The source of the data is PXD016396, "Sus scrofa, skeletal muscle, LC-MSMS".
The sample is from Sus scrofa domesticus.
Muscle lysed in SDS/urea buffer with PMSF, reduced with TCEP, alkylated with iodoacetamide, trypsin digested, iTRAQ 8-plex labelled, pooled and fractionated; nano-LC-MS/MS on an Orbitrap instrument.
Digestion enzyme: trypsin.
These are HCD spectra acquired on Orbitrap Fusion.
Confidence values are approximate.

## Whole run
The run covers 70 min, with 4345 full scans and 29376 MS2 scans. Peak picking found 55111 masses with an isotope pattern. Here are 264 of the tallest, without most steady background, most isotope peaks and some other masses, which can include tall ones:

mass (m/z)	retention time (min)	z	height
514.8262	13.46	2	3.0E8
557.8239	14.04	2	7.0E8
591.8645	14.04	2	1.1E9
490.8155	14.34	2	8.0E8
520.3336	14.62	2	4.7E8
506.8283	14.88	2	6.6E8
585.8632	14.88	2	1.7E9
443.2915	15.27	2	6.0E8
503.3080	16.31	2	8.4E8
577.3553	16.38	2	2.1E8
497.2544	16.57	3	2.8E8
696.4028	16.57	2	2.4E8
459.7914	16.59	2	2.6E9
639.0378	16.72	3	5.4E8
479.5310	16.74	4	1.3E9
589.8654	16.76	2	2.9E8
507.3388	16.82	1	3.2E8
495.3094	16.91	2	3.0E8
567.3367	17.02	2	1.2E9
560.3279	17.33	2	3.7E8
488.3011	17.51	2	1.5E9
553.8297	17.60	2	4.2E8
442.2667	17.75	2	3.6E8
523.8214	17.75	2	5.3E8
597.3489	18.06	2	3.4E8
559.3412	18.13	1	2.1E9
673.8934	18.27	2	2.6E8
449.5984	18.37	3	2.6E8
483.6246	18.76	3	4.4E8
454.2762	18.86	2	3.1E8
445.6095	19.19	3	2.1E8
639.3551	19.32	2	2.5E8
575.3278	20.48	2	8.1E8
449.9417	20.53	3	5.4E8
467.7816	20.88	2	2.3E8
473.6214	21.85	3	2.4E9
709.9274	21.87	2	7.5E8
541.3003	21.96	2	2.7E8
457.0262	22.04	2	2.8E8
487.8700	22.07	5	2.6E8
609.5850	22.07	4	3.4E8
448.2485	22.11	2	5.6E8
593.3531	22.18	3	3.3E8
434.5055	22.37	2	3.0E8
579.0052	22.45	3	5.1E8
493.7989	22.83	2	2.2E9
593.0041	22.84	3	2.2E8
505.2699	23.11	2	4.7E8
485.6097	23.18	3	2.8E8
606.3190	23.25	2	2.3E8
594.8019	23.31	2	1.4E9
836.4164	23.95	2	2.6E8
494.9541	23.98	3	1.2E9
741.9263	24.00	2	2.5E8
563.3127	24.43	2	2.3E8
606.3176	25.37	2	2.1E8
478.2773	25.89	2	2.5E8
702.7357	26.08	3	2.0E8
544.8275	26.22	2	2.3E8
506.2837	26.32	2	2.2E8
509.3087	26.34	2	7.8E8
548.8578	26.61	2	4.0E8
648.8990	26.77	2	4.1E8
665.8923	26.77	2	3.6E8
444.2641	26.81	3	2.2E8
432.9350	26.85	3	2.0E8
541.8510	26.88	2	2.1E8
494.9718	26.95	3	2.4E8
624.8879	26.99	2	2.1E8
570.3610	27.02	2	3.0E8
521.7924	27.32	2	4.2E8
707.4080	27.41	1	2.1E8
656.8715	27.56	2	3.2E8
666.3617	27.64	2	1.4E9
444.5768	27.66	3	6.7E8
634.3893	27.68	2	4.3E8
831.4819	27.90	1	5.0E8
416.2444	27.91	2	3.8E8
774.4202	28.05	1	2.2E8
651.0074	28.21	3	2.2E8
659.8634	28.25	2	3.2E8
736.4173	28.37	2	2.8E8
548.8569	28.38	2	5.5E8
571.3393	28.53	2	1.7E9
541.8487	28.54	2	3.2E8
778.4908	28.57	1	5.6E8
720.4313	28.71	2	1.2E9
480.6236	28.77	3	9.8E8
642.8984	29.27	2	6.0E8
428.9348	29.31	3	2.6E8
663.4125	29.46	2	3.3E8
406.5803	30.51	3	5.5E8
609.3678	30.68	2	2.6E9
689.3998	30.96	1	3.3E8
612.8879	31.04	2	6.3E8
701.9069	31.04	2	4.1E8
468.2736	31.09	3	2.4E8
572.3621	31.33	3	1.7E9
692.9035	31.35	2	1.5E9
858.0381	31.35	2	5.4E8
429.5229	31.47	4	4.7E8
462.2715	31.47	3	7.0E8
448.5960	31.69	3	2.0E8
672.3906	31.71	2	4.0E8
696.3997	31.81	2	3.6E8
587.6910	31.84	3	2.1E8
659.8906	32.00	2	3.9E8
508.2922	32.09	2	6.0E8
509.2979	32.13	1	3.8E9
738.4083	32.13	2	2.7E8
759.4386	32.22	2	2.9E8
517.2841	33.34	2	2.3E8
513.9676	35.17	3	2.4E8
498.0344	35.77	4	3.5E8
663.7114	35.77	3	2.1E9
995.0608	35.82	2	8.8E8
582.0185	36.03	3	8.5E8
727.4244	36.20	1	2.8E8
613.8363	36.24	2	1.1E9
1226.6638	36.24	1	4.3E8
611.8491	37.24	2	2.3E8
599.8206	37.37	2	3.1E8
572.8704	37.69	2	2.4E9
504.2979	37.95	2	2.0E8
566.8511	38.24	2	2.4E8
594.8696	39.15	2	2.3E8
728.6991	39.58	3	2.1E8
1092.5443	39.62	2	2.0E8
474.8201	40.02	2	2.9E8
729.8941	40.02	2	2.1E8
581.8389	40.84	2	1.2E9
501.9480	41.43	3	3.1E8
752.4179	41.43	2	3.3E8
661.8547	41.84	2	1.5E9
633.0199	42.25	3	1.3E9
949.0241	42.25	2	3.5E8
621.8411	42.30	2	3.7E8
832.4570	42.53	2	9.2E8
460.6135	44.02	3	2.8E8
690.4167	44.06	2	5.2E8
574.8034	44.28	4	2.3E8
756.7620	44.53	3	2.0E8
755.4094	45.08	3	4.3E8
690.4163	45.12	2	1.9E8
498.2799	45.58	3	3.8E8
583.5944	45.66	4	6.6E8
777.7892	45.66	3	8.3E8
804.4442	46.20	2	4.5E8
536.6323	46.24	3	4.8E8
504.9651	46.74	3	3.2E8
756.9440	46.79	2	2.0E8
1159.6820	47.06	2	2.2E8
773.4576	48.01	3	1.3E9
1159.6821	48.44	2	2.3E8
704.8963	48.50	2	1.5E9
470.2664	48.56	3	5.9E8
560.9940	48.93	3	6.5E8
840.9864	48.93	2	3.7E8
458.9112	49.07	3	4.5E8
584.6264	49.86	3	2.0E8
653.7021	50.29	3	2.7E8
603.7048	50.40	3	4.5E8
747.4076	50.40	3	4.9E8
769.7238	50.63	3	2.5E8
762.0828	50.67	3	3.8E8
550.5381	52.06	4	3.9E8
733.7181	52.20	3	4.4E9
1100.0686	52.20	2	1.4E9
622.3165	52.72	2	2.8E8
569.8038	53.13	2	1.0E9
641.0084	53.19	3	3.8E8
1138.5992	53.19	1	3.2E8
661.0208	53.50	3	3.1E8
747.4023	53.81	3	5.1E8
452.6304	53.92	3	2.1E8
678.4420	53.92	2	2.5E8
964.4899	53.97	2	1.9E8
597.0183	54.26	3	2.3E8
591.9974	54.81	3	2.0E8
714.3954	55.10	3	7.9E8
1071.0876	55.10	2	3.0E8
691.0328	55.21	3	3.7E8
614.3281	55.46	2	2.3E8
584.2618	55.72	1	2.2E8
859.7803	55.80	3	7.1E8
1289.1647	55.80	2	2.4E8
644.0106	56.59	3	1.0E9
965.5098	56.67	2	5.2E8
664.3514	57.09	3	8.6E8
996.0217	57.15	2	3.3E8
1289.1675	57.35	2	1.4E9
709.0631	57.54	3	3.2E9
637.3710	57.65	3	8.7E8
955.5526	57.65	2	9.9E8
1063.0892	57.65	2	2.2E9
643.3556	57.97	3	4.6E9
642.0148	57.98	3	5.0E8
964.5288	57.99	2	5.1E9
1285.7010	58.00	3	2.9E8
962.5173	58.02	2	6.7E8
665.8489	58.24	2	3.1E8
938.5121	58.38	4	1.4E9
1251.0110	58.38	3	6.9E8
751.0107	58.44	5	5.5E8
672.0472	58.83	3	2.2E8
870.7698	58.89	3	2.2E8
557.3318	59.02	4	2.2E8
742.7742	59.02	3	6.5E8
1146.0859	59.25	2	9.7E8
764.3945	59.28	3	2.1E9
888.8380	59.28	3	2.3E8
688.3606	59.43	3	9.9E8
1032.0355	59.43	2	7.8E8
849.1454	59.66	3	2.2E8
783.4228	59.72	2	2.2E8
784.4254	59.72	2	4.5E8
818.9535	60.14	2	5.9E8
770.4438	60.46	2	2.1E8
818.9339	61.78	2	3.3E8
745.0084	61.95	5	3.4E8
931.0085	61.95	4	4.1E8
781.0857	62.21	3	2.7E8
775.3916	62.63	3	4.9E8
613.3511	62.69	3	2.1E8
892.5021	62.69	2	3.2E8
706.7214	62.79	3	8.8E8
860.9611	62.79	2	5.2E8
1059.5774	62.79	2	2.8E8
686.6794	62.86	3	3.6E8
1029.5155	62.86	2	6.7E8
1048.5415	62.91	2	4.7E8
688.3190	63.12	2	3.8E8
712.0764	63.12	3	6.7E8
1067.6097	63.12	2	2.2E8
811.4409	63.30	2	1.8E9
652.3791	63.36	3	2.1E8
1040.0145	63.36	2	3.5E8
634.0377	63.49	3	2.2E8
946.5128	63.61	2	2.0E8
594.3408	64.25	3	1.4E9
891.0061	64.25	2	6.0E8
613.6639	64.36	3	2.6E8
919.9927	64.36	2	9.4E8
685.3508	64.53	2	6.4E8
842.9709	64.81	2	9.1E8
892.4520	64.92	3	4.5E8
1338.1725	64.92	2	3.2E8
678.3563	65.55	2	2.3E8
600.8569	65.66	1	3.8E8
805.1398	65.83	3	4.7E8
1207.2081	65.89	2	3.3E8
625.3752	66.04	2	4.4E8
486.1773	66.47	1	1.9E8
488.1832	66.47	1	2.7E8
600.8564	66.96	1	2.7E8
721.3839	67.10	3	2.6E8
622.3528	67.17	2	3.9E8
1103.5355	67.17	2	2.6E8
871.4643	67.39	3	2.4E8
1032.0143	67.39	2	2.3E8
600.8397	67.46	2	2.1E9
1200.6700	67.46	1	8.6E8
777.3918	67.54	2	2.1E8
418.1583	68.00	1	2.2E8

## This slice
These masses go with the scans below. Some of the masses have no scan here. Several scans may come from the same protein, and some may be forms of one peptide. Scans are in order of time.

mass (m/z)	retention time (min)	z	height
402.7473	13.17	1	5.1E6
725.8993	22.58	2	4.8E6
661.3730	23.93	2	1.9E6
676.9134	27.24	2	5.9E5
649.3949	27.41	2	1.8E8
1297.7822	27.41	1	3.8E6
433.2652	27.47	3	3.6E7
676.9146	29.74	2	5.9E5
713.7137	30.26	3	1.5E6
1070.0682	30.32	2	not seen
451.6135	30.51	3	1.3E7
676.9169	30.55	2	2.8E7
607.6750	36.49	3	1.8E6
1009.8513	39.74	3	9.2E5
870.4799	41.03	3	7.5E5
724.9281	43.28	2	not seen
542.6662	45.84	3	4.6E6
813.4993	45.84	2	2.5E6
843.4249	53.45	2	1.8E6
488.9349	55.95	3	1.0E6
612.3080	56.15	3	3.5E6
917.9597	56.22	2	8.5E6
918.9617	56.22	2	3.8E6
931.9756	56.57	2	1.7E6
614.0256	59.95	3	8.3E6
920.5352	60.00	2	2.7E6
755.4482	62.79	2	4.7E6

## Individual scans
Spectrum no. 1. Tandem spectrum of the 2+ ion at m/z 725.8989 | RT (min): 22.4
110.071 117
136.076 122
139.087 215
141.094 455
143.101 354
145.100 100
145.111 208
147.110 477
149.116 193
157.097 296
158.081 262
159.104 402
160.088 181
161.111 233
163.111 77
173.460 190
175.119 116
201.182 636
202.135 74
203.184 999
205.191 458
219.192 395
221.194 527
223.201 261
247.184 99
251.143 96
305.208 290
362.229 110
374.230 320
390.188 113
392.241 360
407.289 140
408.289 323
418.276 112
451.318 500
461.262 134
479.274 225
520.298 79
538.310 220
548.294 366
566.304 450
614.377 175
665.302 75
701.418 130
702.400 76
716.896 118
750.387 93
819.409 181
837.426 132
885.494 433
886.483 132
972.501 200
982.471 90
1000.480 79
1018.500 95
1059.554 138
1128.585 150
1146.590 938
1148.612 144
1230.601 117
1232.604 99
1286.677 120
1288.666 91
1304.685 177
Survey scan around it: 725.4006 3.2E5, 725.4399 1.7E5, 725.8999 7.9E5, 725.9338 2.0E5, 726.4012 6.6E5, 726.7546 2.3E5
Fragment matches: y1 451.318, y2 614.377, y5 885.494, y7 1059.554, b1 392.241, b2 479.274, b3 566.304, b5 750.387, b6 837.426, b7 1000.480, b2-H2O 461.262, b3-H2O 548.294, b6-H2O 819.409, b7-H2O 982.471, a3 538.310, prec-H2O 2+ 716.896, Y immonium 136.076
Best match: [+304.2054]-SSSPSSYK[+304.2054] - near certain
Source protein: Plasminogen (PLG, P06867)

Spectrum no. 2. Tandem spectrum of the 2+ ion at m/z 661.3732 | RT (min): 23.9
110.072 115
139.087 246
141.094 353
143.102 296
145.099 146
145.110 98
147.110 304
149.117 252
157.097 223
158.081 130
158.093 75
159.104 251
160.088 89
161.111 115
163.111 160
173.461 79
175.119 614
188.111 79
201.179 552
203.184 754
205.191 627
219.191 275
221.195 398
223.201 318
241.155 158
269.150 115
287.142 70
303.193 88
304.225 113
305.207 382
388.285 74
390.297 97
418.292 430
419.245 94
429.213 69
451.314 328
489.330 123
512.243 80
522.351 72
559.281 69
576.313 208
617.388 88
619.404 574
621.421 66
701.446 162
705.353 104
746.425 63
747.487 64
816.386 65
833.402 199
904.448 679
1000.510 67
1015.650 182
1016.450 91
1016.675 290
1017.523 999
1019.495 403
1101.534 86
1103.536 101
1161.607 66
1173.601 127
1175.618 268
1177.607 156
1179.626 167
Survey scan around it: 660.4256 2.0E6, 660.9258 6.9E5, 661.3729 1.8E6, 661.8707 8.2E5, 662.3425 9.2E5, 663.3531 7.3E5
Fragment matches: y1 175.119, y5 576.313, y6 705.353, y7 833.402, y8 904.448, b1 418.292, b2 489.330, b3 617.388, b4 746.425, y1-NH3 158.093, y5-NH3 559.281, y7-NH3 816.386, a1 390.297
Best match: [+304.2054]-LAQENTSVR - near certain
Source protein: G protein-coupled receptor kinase 3 (MYO18B, A0A8D1CJL1)

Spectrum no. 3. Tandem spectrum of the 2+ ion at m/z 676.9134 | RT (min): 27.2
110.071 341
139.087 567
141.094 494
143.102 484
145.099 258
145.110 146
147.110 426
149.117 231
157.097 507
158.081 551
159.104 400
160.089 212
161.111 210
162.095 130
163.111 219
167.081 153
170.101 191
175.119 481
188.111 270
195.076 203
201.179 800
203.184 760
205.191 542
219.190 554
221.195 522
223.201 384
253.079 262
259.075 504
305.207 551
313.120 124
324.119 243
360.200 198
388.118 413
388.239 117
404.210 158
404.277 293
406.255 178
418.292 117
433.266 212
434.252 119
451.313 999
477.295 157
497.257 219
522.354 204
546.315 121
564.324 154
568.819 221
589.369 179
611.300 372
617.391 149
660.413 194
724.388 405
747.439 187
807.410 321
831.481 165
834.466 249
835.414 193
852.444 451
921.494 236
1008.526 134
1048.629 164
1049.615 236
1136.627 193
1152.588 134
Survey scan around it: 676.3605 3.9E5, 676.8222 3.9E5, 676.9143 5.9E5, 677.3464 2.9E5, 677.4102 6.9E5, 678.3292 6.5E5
Fragment matches: no ion series assigned
Best match: unknown

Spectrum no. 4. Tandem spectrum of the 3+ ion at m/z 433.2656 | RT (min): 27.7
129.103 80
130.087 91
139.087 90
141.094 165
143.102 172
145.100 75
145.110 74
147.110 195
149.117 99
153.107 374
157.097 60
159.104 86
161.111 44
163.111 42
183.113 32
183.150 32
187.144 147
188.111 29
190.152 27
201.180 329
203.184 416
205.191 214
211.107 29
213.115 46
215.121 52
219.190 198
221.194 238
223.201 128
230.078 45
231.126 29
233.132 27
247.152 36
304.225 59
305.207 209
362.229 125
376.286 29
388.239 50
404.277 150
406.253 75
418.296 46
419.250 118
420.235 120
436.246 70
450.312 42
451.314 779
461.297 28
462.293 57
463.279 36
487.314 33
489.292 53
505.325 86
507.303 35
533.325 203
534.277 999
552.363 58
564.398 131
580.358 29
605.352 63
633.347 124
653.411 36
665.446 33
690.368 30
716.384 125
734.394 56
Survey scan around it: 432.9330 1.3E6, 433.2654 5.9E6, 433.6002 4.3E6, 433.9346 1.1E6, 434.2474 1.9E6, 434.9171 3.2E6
Fragment matches: y1 451.314, y2 564.398, y3 665.446, b1 362.229, b2 419.250, b3 534.277, b4 633.347, b5 734.394, b5-H2O 716.384, a4 605.352
Best match: [+304.2054]-GGDVTLK[+304.2054] - near certain
Source protein: Protein NDRG2 (NDRG2, A0A4X1UXH8)

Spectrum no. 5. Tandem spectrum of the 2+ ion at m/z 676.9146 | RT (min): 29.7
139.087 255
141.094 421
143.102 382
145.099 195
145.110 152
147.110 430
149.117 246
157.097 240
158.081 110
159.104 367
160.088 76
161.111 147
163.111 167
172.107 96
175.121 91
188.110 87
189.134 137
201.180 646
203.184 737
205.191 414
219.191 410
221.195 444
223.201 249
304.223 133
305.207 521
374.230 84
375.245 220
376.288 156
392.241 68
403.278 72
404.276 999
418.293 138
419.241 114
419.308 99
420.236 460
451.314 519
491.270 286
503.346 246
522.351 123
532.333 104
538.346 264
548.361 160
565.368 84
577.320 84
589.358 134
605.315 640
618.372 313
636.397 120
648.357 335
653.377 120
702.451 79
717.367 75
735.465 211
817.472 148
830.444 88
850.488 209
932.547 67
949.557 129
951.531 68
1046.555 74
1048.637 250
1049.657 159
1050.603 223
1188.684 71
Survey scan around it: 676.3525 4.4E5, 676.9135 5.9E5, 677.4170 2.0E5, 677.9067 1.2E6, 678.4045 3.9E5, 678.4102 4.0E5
Fragment matches: y1 451.314, y2 522.351, y3 636.397, y4 735.465, y5 850.488, y6 949.557, b1 404.276, b2 503.346, b3 618.372, a1 376.288
Best match: [+304.2054]-VVN[+0.9840]VNAK[+304.2054] - near certain
Source protein: Calsequestrin (CASQ1, A0A8D0QQ55)

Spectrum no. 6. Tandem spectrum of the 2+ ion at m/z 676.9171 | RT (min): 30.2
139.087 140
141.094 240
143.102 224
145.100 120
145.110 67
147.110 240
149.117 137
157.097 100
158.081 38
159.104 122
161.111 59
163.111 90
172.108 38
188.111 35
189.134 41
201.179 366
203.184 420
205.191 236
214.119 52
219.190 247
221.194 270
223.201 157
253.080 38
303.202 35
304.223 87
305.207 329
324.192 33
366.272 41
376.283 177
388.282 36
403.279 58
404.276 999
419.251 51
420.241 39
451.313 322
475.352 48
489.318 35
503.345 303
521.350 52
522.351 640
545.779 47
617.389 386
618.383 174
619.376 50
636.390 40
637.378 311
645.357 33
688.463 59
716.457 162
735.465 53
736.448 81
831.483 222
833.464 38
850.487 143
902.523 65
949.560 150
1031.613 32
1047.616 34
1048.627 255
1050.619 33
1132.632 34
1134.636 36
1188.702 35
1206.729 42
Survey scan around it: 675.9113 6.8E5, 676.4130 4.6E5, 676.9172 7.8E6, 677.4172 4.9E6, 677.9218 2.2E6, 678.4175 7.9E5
Same precursor as scan 5 and at about the same time. A modification may sit on another residue here, which would move the fragments between the two sites. The peaks in common include scan 5's b1, b2, y1, y2, y5 and y6.
Fragment matches: y1 451.313, y2 522.351, y3 637.378, y4 736.448, y5 850.487, y6 949.560, b1 404.276, b2 503.345, b3 617.389, b4 716.457, b5 831.483, b6 902.523, y5-NH3 833.464, a1 376.283, a2 475.352, a4 688.463, internal-VN 214.119
Best match: [+304.2054]-VVNVN[+0.9840]AK[+304.2054] - near certain
Source protein: Calsequestrin (CASQ1, A0A8D0QQ55)

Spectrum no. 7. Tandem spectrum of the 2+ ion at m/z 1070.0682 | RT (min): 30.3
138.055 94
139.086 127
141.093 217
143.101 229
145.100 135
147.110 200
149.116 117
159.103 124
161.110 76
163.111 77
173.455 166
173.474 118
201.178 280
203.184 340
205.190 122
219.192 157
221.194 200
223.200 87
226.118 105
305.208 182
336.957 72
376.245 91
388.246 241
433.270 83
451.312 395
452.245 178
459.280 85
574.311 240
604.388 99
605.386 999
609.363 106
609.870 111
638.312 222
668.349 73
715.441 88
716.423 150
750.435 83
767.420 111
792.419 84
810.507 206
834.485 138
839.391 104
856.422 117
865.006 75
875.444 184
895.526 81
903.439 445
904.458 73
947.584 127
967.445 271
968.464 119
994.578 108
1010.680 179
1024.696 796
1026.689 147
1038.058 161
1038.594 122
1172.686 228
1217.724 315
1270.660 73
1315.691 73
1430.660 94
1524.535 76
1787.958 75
Fragment matches: y1 451.312, y3 605.386, y5 834.485, y6 947.584, y8 1172.686, b1 452.245, b3 638.312, b6 839.391, b7 967.445, y4-H2O 715.441, y4-NH3 716.423, b3-CH4SO 574.311, b7-CH4SO 903.439, prec-CH4SO 2+ 1038.058
Best match: [+304.2054]-M[+15.9949]ADSGGQPQLTQPGK[+304.2054] - near certain
Source protein: Protein NDRG2 (NDRG2, A0A4X1UXH8)

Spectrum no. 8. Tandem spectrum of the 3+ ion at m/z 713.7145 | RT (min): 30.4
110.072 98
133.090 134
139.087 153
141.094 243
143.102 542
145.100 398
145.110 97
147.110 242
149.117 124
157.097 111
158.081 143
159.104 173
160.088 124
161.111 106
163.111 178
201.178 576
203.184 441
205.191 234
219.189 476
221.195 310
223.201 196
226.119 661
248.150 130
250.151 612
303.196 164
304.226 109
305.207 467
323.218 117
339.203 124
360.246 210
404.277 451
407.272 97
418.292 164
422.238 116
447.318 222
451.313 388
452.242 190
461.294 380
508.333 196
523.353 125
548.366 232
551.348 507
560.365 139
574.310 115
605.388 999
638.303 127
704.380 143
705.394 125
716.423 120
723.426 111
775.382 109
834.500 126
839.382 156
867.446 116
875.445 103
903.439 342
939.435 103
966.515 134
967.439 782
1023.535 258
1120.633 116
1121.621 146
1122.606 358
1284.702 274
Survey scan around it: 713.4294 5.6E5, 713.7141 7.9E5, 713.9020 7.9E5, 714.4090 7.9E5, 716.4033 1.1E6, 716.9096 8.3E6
Same neutral mass as scan 7, in a different charge state and at about the same time. The peaks in common include scan 7's b1, b3, b6, b7, y1, y3 and y5.
Fragment matches: y1 451.313, y2 508.333, y3 605.388, y3 2+ 303.196, y5 834.500, b1 452.242, b3 638.303, b6 839.382, b7 967.439, y4-NH3 716.423, b3-CH4SO 574.310, b6-CH4SO 775.382, b7-CH4SO 903.439, a7 939.435, intact tag 305.207
Best match: [+304.2054]-M[+15.9949]ADSGGQPQLTQPGK[+304.2054] - near certain
Source protein: Protein NDRG2 (NDRG2, A0A4X1UXH8)

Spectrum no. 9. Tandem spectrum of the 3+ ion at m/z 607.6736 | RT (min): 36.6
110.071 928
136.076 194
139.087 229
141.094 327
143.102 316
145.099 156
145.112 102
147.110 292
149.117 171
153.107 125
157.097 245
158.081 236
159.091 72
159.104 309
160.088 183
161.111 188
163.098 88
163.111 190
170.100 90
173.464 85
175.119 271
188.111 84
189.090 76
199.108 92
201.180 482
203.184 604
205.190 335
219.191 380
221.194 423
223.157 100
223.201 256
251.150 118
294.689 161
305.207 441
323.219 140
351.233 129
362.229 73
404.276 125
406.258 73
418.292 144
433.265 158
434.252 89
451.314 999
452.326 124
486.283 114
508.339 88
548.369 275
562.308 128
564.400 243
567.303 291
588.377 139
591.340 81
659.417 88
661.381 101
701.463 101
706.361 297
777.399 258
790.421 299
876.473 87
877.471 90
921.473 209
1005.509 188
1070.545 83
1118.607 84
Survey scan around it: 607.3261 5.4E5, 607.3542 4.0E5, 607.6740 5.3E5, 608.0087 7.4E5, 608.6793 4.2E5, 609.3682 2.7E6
Fragment matches: y1 451.314, y2 588.377, y2 2+ 294.689, y3 659.417, b1 433.265, b2 562.308, b3 661.381, b4 790.421, b5 921.473, H immonium 110.071
Best match: [+304.2054]-QEVEMLQAHK[+304.2054] - near certain
Source protein: G protein-coupled receptor kinase 3 (MYO18B, A0A8D1CJL1)
Apparently also in the isolation window: [+304.2054]-TANDAVELHIK[+304.2054], charge 3, m/z 607.02; its peaks: y2 564.400, b3 591.340, b4 706.361, b5 777.399, b6 876.473, b7 1005.509

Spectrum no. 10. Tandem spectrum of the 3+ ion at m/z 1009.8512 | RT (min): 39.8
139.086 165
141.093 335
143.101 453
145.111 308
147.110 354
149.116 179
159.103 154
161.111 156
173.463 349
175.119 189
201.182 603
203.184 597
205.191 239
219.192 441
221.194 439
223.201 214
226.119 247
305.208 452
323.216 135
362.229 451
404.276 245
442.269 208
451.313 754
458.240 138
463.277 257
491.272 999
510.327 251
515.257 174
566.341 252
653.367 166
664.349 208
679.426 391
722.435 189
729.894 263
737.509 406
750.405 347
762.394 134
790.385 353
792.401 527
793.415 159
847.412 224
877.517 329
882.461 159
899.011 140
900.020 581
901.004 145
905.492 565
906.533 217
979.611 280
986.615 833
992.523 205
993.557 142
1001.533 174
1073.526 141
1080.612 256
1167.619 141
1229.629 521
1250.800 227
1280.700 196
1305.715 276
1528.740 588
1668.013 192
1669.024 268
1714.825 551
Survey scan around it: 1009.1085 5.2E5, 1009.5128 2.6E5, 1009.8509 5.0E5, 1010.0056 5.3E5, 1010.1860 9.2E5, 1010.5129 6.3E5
Fragment matches: y1 451.313, y2 566.341, y3 679.426, y5 906.533, y7 1080.612, y9 1305.715, y9 2+ 653.367, b4 664.349, b5 792.401, b6 905.492, b7 992.523, intact tag 305.208
Best match: [+304.2054]-SGSQQISQNEQSGSPQSSNILDK[+304.2054] - very likely
Source protein: G protein-coupled receptor kinase 3 (MYO18B, A0A8D1CJL1)

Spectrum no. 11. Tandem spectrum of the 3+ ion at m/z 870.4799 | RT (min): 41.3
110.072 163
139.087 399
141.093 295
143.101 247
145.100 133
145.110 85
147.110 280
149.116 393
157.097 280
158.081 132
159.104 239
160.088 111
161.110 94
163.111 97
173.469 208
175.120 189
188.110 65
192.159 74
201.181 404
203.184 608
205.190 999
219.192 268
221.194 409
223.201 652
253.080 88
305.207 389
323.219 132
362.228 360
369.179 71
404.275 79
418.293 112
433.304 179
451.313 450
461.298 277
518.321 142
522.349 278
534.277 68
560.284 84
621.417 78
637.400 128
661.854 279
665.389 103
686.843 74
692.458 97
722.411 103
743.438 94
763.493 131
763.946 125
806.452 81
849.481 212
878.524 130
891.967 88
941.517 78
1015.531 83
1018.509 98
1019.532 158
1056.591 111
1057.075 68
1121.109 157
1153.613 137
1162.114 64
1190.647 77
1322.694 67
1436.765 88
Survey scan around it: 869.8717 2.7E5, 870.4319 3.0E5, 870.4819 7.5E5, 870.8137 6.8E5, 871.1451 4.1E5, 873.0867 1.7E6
Fragment matches: y1 451.313, y2 522.349, y3 621.417, y4 692.458, y5 763.493, y6 878.524, y9 2+ 763.946, b1 362.228, b2 461.298, b3 518.321, b4 665.389, b5 722.411, b8-CH4SO 1019.532, a2 433.304
Best match: [+304.2054]-GVGFGM[+15.9949]VDSEK[+304.2054]DAAVAK[+304.2054] - near certain
Source protein: Calsequestrin (CASQ1, A0A8D0QQ55)

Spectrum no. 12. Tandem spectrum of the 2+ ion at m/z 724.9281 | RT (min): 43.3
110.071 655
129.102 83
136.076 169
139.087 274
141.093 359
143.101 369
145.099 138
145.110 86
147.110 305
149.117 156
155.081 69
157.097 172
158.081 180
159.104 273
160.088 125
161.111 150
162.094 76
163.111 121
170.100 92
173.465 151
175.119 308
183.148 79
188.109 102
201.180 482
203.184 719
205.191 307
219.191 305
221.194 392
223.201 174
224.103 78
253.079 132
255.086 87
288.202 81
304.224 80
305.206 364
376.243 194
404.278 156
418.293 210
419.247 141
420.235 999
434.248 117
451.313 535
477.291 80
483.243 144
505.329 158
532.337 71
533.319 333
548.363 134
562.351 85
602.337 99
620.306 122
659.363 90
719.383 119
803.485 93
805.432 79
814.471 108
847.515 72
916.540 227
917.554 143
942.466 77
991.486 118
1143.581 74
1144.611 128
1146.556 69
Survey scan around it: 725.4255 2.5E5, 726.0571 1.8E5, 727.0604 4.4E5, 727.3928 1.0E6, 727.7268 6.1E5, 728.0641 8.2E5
Fragment matches: no ion series assigned
Best match: unknown

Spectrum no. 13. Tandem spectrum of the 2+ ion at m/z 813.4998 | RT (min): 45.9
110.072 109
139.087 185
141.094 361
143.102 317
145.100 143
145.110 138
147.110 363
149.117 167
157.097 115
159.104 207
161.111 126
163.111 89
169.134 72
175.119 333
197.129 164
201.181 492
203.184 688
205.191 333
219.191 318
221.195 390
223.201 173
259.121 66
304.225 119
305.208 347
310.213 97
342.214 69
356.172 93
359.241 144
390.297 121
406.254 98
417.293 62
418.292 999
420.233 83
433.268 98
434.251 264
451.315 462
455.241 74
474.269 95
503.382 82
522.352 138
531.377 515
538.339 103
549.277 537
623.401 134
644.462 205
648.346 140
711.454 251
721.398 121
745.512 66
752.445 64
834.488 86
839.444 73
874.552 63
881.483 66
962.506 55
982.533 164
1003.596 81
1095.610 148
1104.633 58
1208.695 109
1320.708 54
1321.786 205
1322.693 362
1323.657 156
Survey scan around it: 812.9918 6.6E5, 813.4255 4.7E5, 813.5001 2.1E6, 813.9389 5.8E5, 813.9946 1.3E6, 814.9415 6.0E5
Fragment matches: y1 451.315, y2 522.352, y3 623.401, y4 752.445, y5 881.483, y6 982.533, y7 1095.610, y8 1208.695, b1 418.292, b2 531.377, b3 644.462, b4 745.512, b5 874.552, b6 1003.596, b7 1104.633, a1 390.297, a2 503.382
Best match: [+304.2054]-LIITEETAK[+304.2054] - near certain
Source protein: Phenylalanine--tRNA ligase beta subunit (FARSB, A0A8D0RCC4)

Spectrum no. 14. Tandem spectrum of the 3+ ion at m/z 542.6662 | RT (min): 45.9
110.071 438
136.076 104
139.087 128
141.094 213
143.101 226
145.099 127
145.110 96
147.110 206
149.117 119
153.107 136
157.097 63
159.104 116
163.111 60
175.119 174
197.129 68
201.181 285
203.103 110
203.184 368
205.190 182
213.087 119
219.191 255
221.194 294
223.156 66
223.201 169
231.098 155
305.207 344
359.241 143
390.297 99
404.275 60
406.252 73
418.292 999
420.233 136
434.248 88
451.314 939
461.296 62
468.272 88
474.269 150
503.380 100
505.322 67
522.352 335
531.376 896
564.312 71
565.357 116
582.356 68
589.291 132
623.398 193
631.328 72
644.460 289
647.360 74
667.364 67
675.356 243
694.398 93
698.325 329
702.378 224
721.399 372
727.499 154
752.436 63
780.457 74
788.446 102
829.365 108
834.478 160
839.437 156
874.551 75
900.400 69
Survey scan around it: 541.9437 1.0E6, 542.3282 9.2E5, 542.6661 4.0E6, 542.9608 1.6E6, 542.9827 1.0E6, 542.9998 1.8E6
Same neutral mass as scan 13, in a different charge state and at about the same time. Shared peaks include scan 13's b1, b2, b3, b5, y1, y2, y3 and y4.
Fragment matches: y1 451.314, y2 522.352, y3 623.398, y4 752.436, b1 418.292, b2 531.376, b3 644.460, b5 874.551, y2-NH3 505.322, b4-H2O 727.499, a1 390.297, a2 503.380, intact tag 305.207
Best match: [+304.2054]-LIITEETAK[+304.2054] - near certain
Source protein: Phenylalanine--tRNA ligase beta subunit (FARSB, A0A8D0RCC4)

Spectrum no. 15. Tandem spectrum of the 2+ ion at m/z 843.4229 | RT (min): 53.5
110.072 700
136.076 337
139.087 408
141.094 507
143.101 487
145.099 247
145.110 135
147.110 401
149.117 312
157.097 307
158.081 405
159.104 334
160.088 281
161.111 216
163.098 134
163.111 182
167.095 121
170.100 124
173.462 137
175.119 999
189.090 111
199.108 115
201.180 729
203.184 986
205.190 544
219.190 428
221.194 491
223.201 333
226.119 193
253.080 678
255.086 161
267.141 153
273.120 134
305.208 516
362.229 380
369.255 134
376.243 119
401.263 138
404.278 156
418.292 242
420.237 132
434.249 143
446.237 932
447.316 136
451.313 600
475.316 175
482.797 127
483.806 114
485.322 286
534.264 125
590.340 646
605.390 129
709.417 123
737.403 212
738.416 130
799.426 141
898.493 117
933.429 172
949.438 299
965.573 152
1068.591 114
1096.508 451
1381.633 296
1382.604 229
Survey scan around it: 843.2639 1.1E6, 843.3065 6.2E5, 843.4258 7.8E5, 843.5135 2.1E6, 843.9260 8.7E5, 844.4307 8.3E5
Fragment matches: y1 175.119, y4 446.237, y8 949.438, y9 1096.508, b1 362.229, b2 475.316, b3 590.340, b4 737.403, y2-NH3 273.120, a2 447.316, a4 709.417, Y immonium 136.076
Best match: [+304.2054]-GLDFPQYDGVDR - near certain
Source protein: Calsequestrin (CASQ1, A0A8D0QQ55)

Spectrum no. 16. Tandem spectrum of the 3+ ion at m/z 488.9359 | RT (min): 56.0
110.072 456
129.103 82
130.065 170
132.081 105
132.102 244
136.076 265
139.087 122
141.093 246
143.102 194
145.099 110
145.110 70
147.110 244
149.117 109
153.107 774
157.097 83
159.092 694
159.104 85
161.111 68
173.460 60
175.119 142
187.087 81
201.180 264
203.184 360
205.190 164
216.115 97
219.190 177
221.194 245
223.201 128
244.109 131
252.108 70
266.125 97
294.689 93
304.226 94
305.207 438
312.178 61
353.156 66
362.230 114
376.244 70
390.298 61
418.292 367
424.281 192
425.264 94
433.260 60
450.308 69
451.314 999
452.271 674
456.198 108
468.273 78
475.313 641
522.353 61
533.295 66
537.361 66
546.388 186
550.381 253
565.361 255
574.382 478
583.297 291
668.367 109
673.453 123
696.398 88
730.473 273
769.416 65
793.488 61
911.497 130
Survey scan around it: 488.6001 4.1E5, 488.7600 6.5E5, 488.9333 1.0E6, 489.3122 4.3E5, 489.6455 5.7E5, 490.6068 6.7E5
Fragment matches: y1 175.119, y2 312.178, y3 425.264, y5 668.367, y6 769.416, b1 468.273, b2 583.297, b3 696.398, H immonium 110.072, Y immonium 136.076, W immonium 159.092
Best match: [+304.2054]-YDLTGWLHR - near certain
Source protein: G protein-coupled receptor kinase 3 (MYO18B, A0A8D1CJL1)

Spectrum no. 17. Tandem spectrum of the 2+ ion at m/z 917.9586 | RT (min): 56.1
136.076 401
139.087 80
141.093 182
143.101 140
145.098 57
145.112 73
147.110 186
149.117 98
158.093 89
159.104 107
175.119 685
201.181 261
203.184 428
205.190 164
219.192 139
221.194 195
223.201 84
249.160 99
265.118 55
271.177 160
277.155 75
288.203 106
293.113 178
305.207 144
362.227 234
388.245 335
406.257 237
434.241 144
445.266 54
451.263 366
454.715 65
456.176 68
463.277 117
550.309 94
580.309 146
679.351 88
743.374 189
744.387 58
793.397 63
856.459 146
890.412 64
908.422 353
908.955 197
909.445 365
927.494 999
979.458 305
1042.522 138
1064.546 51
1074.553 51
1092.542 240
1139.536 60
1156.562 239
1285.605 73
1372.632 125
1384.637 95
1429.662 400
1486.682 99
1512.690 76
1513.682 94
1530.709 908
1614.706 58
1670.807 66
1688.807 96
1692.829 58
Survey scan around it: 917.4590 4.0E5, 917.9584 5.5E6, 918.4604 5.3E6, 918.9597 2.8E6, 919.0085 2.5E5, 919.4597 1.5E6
Fragment matches: y1 175.119, y2 288.203, y3 451.263, y4 580.309, y5 743.374, y6 856.459, y7 927.494, y8 1042.522, y9 1156.562, y10 1285.605, y11 1372.632, y12 1429.662, b1 406.257, b2 463.277, b3 550.309, b4 679.351, b5 793.397, b6 908.422, b7 979.458, b8 1092.542, b10 1384.637, y1-NH3 158.093, y2-NH3 271.177, y3-NH3 434.241, y9-NH3 1139.536, b2-H2O 445.266, b6-H2O 890.412, b8-H2O 1074.553, b11-NH3 1530.709, a8 1064.546, prec-H2O 2+ 908.955, prec-NH3 2+ 909.445, internal-LY-CO 249.160, internal-YE-CO 265.118, internal-LY 277.155, internal-YE 293.113, internal-YEY 456.176, Y immonium 136.076
Best match: [+304.2054]-TGSENDALYEYLR - near certain
Source protein: C-type lectin domain family 3 member B (CLEC3B, A0A4X1TEJ3)

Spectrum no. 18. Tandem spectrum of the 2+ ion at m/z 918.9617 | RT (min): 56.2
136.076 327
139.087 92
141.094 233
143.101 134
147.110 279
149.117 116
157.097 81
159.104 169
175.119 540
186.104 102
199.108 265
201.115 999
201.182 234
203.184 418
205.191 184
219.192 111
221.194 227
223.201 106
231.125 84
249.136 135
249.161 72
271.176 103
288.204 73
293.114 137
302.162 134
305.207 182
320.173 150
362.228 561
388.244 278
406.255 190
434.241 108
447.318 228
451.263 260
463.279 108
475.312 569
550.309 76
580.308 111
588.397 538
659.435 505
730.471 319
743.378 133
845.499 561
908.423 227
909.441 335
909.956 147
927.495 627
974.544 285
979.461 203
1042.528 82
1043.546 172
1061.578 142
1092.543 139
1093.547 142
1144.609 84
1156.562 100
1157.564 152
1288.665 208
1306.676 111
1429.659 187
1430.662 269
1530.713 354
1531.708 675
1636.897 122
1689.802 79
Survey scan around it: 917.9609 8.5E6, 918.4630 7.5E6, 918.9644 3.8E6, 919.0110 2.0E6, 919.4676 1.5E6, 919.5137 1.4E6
Fragment matches: y1 175.119, y2 288.204, y3 451.263, y4 580.308, y5 743.378, y7 927.495, y8 1042.528, y9 1156.562, y12 1429.659, b1 406.255, b2 463.279, b3 550.309, b6 908.423, b7 979.461, b8 1092.543, y2-NH3 271.176, y3-NH3 434.241, b11-NH3 1530.713, prec-NH3 2+ 909.441, Y immonium 136.076, b8 isotope 1093.547, y9 isotope 1157.564, y12 isotope 1430.662, b11-NH3 isotope 1531.708
Best match: [+304.2054]-TGSENDALYEYLR picked at isotope +2 - near certain
Source protein: C-type lectin domain family 3 member B (CLEC3B, A0A4X1TEJ3)

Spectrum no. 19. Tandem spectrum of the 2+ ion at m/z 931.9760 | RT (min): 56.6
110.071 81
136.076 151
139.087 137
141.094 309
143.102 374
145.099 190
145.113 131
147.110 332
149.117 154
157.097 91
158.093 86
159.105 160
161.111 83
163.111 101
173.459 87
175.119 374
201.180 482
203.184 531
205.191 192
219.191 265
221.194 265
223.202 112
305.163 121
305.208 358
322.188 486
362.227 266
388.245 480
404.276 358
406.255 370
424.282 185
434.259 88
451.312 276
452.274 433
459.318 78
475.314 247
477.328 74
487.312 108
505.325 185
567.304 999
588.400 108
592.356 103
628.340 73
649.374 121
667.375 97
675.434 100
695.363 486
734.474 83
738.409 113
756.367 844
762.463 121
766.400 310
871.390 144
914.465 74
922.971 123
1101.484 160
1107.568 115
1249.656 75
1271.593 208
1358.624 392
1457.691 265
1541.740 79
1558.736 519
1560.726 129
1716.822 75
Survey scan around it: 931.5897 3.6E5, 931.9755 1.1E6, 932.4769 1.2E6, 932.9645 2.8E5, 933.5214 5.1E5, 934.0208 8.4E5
Fragment matches: y1 175.119, y2 322.188, y10 1271.593, y11 1358.624, y12 1457.691, b1 406.255, b2 505.325, b3 592.356, b11 1541.740, y1-NH3 158.093, y2-NH3 305.163, b2-H2O 487.312, a2 477.328, prec-H2O 2+ 922.971
Best match: [+304.2054]-TVSRC[+57.0215]SSSRESFR - toss-up
Source protein: Tankyrase 1-binding protein C-terminal domain-containing protein (A0A8D1VFJ0), if the peptide is right

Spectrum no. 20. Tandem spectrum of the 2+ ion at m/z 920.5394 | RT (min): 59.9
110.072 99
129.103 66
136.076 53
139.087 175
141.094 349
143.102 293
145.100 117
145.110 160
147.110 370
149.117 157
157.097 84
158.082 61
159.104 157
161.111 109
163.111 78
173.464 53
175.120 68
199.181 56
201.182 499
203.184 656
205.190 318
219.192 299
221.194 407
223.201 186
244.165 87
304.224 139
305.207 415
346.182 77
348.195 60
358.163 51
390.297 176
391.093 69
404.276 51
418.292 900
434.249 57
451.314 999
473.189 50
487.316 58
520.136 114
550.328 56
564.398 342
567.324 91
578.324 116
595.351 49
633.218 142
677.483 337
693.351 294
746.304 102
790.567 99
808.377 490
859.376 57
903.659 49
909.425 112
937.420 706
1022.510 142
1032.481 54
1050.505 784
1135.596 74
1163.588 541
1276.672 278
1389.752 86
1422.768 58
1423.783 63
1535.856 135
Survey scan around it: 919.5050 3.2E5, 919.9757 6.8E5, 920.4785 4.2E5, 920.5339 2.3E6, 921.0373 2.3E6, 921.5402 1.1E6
Fragment matches: y1 451.314, y2 564.398, y3 677.483, y4 790.567, y5 903.659, y9 1422.768, b1 418.292, b2 578.324, b3 693.351, b4 808.377, b5 937.420, b6 1050.505, b7 1163.588, b8 1276.672, b9 1389.752, b6-H2O 1032.481, a1 390.297, a2 550.328, a5 909.425, a6 1022.510, a7 1135.596, internal-C[+57.0215]DD 391.093, internal-DDEL 473.189, internal-C[+57.0215]DDE 520.136, y9 isotope 1423.783
Best match: [+304.2054]-IC[+57.0215]DDELILIK[+304.2054] - near certain
Source protein: T-complex protein 1 subunit alpha (A0A8D1D132)

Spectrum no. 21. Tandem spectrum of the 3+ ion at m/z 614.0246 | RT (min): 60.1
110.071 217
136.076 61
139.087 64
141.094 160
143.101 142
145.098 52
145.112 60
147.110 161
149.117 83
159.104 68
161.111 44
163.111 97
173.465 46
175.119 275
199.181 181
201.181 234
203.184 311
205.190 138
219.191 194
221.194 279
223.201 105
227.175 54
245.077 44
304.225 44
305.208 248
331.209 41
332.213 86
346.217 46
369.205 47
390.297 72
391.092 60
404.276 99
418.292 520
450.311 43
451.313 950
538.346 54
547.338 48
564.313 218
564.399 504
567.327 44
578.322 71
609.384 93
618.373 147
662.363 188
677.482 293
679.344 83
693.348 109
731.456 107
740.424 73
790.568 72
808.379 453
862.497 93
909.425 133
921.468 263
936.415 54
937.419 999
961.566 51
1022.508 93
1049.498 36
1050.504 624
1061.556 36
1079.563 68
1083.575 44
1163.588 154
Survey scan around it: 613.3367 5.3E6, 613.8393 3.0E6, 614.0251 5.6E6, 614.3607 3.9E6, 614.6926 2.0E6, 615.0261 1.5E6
Same neutral mass as scan 20, in a different charge state and at about the same time. The peaks in common include that scan's b4, b5, b6, b7, y1, y2, y3 and y4.
Fragment matches: y1 451.313, y2 564.399, y3 677.482, y4 790.568, b1 418.292, b2 578.322, b3 693.348, b4 808.379, b5 937.419, b6 1050.504, b7 1163.588, a1 390.297, a5 909.425, a6 1022.508, internal-LI-CO 199.181, internal-LI 227.175, internal-DE 245.077, internal-C[+57.0215]DD 391.092
Best match: [+304.2054]-IC[+57.0215]DDELILIK[+304.2054] - near certain
Source protein: T-complex protein 1 subunit alpha (A0A8D1D132)
Apparently also in the isolation window: [+304.2054]-VVDLMVHMASK[+304.2054], charge 3, m/z 613.35; its peaks: y2 538.346, y3 609.384, b3 618.373, b4 731.456, y4 740.424, b5 862.497, b6 961.566

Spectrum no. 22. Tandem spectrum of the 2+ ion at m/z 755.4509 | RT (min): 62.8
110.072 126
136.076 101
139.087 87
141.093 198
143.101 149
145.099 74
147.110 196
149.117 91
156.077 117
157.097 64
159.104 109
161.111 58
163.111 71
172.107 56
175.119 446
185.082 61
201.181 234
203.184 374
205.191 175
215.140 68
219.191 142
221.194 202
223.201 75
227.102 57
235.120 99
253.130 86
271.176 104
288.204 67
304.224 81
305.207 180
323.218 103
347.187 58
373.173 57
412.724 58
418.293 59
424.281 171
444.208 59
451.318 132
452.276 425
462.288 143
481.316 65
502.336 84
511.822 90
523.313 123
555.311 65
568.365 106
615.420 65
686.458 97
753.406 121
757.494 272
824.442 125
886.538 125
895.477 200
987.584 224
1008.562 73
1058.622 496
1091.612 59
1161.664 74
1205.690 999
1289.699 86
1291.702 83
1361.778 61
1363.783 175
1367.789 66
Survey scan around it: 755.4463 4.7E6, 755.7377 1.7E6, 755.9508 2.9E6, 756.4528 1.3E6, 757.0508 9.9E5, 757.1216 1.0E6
Fragment matches: y1 175.119, y2 288.204, y4 502.336, y5 615.420, y6 686.458, y7 757.494, y8 886.538, y9 987.584, y10 1058.622, b1 452.276, b2 523.313, b4 753.406, b5 824.442, b6 895.477, b7 1008.562, y2-NH3 271.176, b8-H2O 1091.612, a1 424.281, internal-ATEA 373.173
Best match: [+304.2054]-FATEAAITILR - near certain
Source protein: T-complex protein 1 subunit alpha (A0A8D1D132)

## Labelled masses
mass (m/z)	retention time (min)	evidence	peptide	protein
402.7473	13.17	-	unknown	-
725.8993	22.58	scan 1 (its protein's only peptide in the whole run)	[+304.2054]-SSSPSSYK[+304.2054]	PLG (rests on one peptide)
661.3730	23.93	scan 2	[+304.2054]-LAQENTSVR	MYO18B
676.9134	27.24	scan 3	unknown	-
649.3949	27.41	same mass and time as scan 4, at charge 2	[+304.2054]-GGDVTLK[+304.2054]	NDRG2
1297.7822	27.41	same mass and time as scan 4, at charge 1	[+304.2054]-GGDVTLK[+304.2054]	NDRG2
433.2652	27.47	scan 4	[+304.2054]-GGDVTLK[+304.2054]	NDRG2
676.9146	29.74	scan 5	[+304.2054]-VVN[+0.9840]VNAK[+304.2054]	CASQ1
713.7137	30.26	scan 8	[+304.2054]-M[+15.9949]ADSGGQPQLTQPGK[+304.2054]	NDRG2
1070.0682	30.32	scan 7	[+304.2054]-M[+15.9949]ADSGGQPQLTQPGK[+304.2054]	NDRG2
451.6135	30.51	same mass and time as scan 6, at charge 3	[+304.2054]-VVNVN[+0.9840]AK[+304.2054]	CASQ1
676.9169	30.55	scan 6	[+304.2054]-VVNVN[+0.9840]AK[+304.2054]	CASQ1
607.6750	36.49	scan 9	[+304.2054]-QEVEMLQAHK[+304.2054]	MYO18B
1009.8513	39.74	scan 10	[+304.2054]-SGSQQISQNEQSGSPQSSNILDK[+304.2054]	MYO18B
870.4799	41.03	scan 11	[+304.2054]-GVGFGM[+15.9949]VDSEK[+304.2054]DAAVAK[+304.2054]	CASQ1
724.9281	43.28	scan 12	unknown	-
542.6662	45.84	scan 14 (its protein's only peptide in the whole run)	[+304.2054]-LIITEETAK[+304.2054]	FARSB (rests on one peptide)
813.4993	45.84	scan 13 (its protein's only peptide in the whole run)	[+304.2054]-LIITEETAK[+304.2054]	FARSB (rests on one peptide)
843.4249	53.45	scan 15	[+304.2054]-GLDFPQYDGVDR	CASQ1
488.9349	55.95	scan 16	[+304.2054]-YDLTGWLHR	MYO18B
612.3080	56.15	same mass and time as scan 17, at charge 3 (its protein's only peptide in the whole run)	[+304.2054]-TGSENDALYEYLR	CLEC3B (rests on one peptide)
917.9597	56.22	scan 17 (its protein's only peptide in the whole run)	[+304.2054]-TGSENDALYEYLR	CLEC3B (rests on one peptide)
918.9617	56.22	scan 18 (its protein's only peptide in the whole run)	[+304.2054]-TGSENDALYEYLR picked at isotope +2	CLEC3B (rests on one peptide)
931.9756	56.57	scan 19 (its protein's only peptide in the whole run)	[+304.2054]-TVSRC[+57.0215]SSSRESFR (only a guess)	Tankyrase 1-binding protein C-terminal domain-containing protein (A0A8D1VFJ0), if the peptide is right (rests on one peptide)
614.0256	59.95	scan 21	[+304.2054]-IC[+57.0215]DDELILIK[+304.2054]	T-complex protein 1 subunit alpha (A0A8D1D132)
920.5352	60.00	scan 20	[+304.2054]-IC[+57.0215]DDELILIK[+304.2054]	T-complex protein 1 subunit alpha (A0A8D1D132)
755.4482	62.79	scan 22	[+304.2054]-FATEAAITILR	T-complex protein 1 subunit alpha (A0A8D1D132)

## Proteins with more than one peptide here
- Scans 2, 9, 10 and 16: 4 peptides of G protein-coupled receptor kinase 3 (MYO18B, A0A8D1CJL1). These scans cover residues 81-103, 1081-1089, 1616-1624 and 1646-1655 of its 2554 residues.
- Scans 4, 7 and 8: 2 peptides of Protein NDRG2 (NDRG2, A0A4X1UXH8). These scans cover residues 248-254 and 288-302 of its 371 residues.
- Scans 5, 6, 11 and 15: 3 peptides of Calsequestrin (CASQ1, A0A8D0QQ55). These scans cover residues 37-55 and 103-119 of its 463 residues.
- Scans 20, 21 and 22: 2 peptides of T-complex protein 1 subunit alpha (A0A8D1D132). These scans cover residues 359-368 and 519-529 of its 559 residues.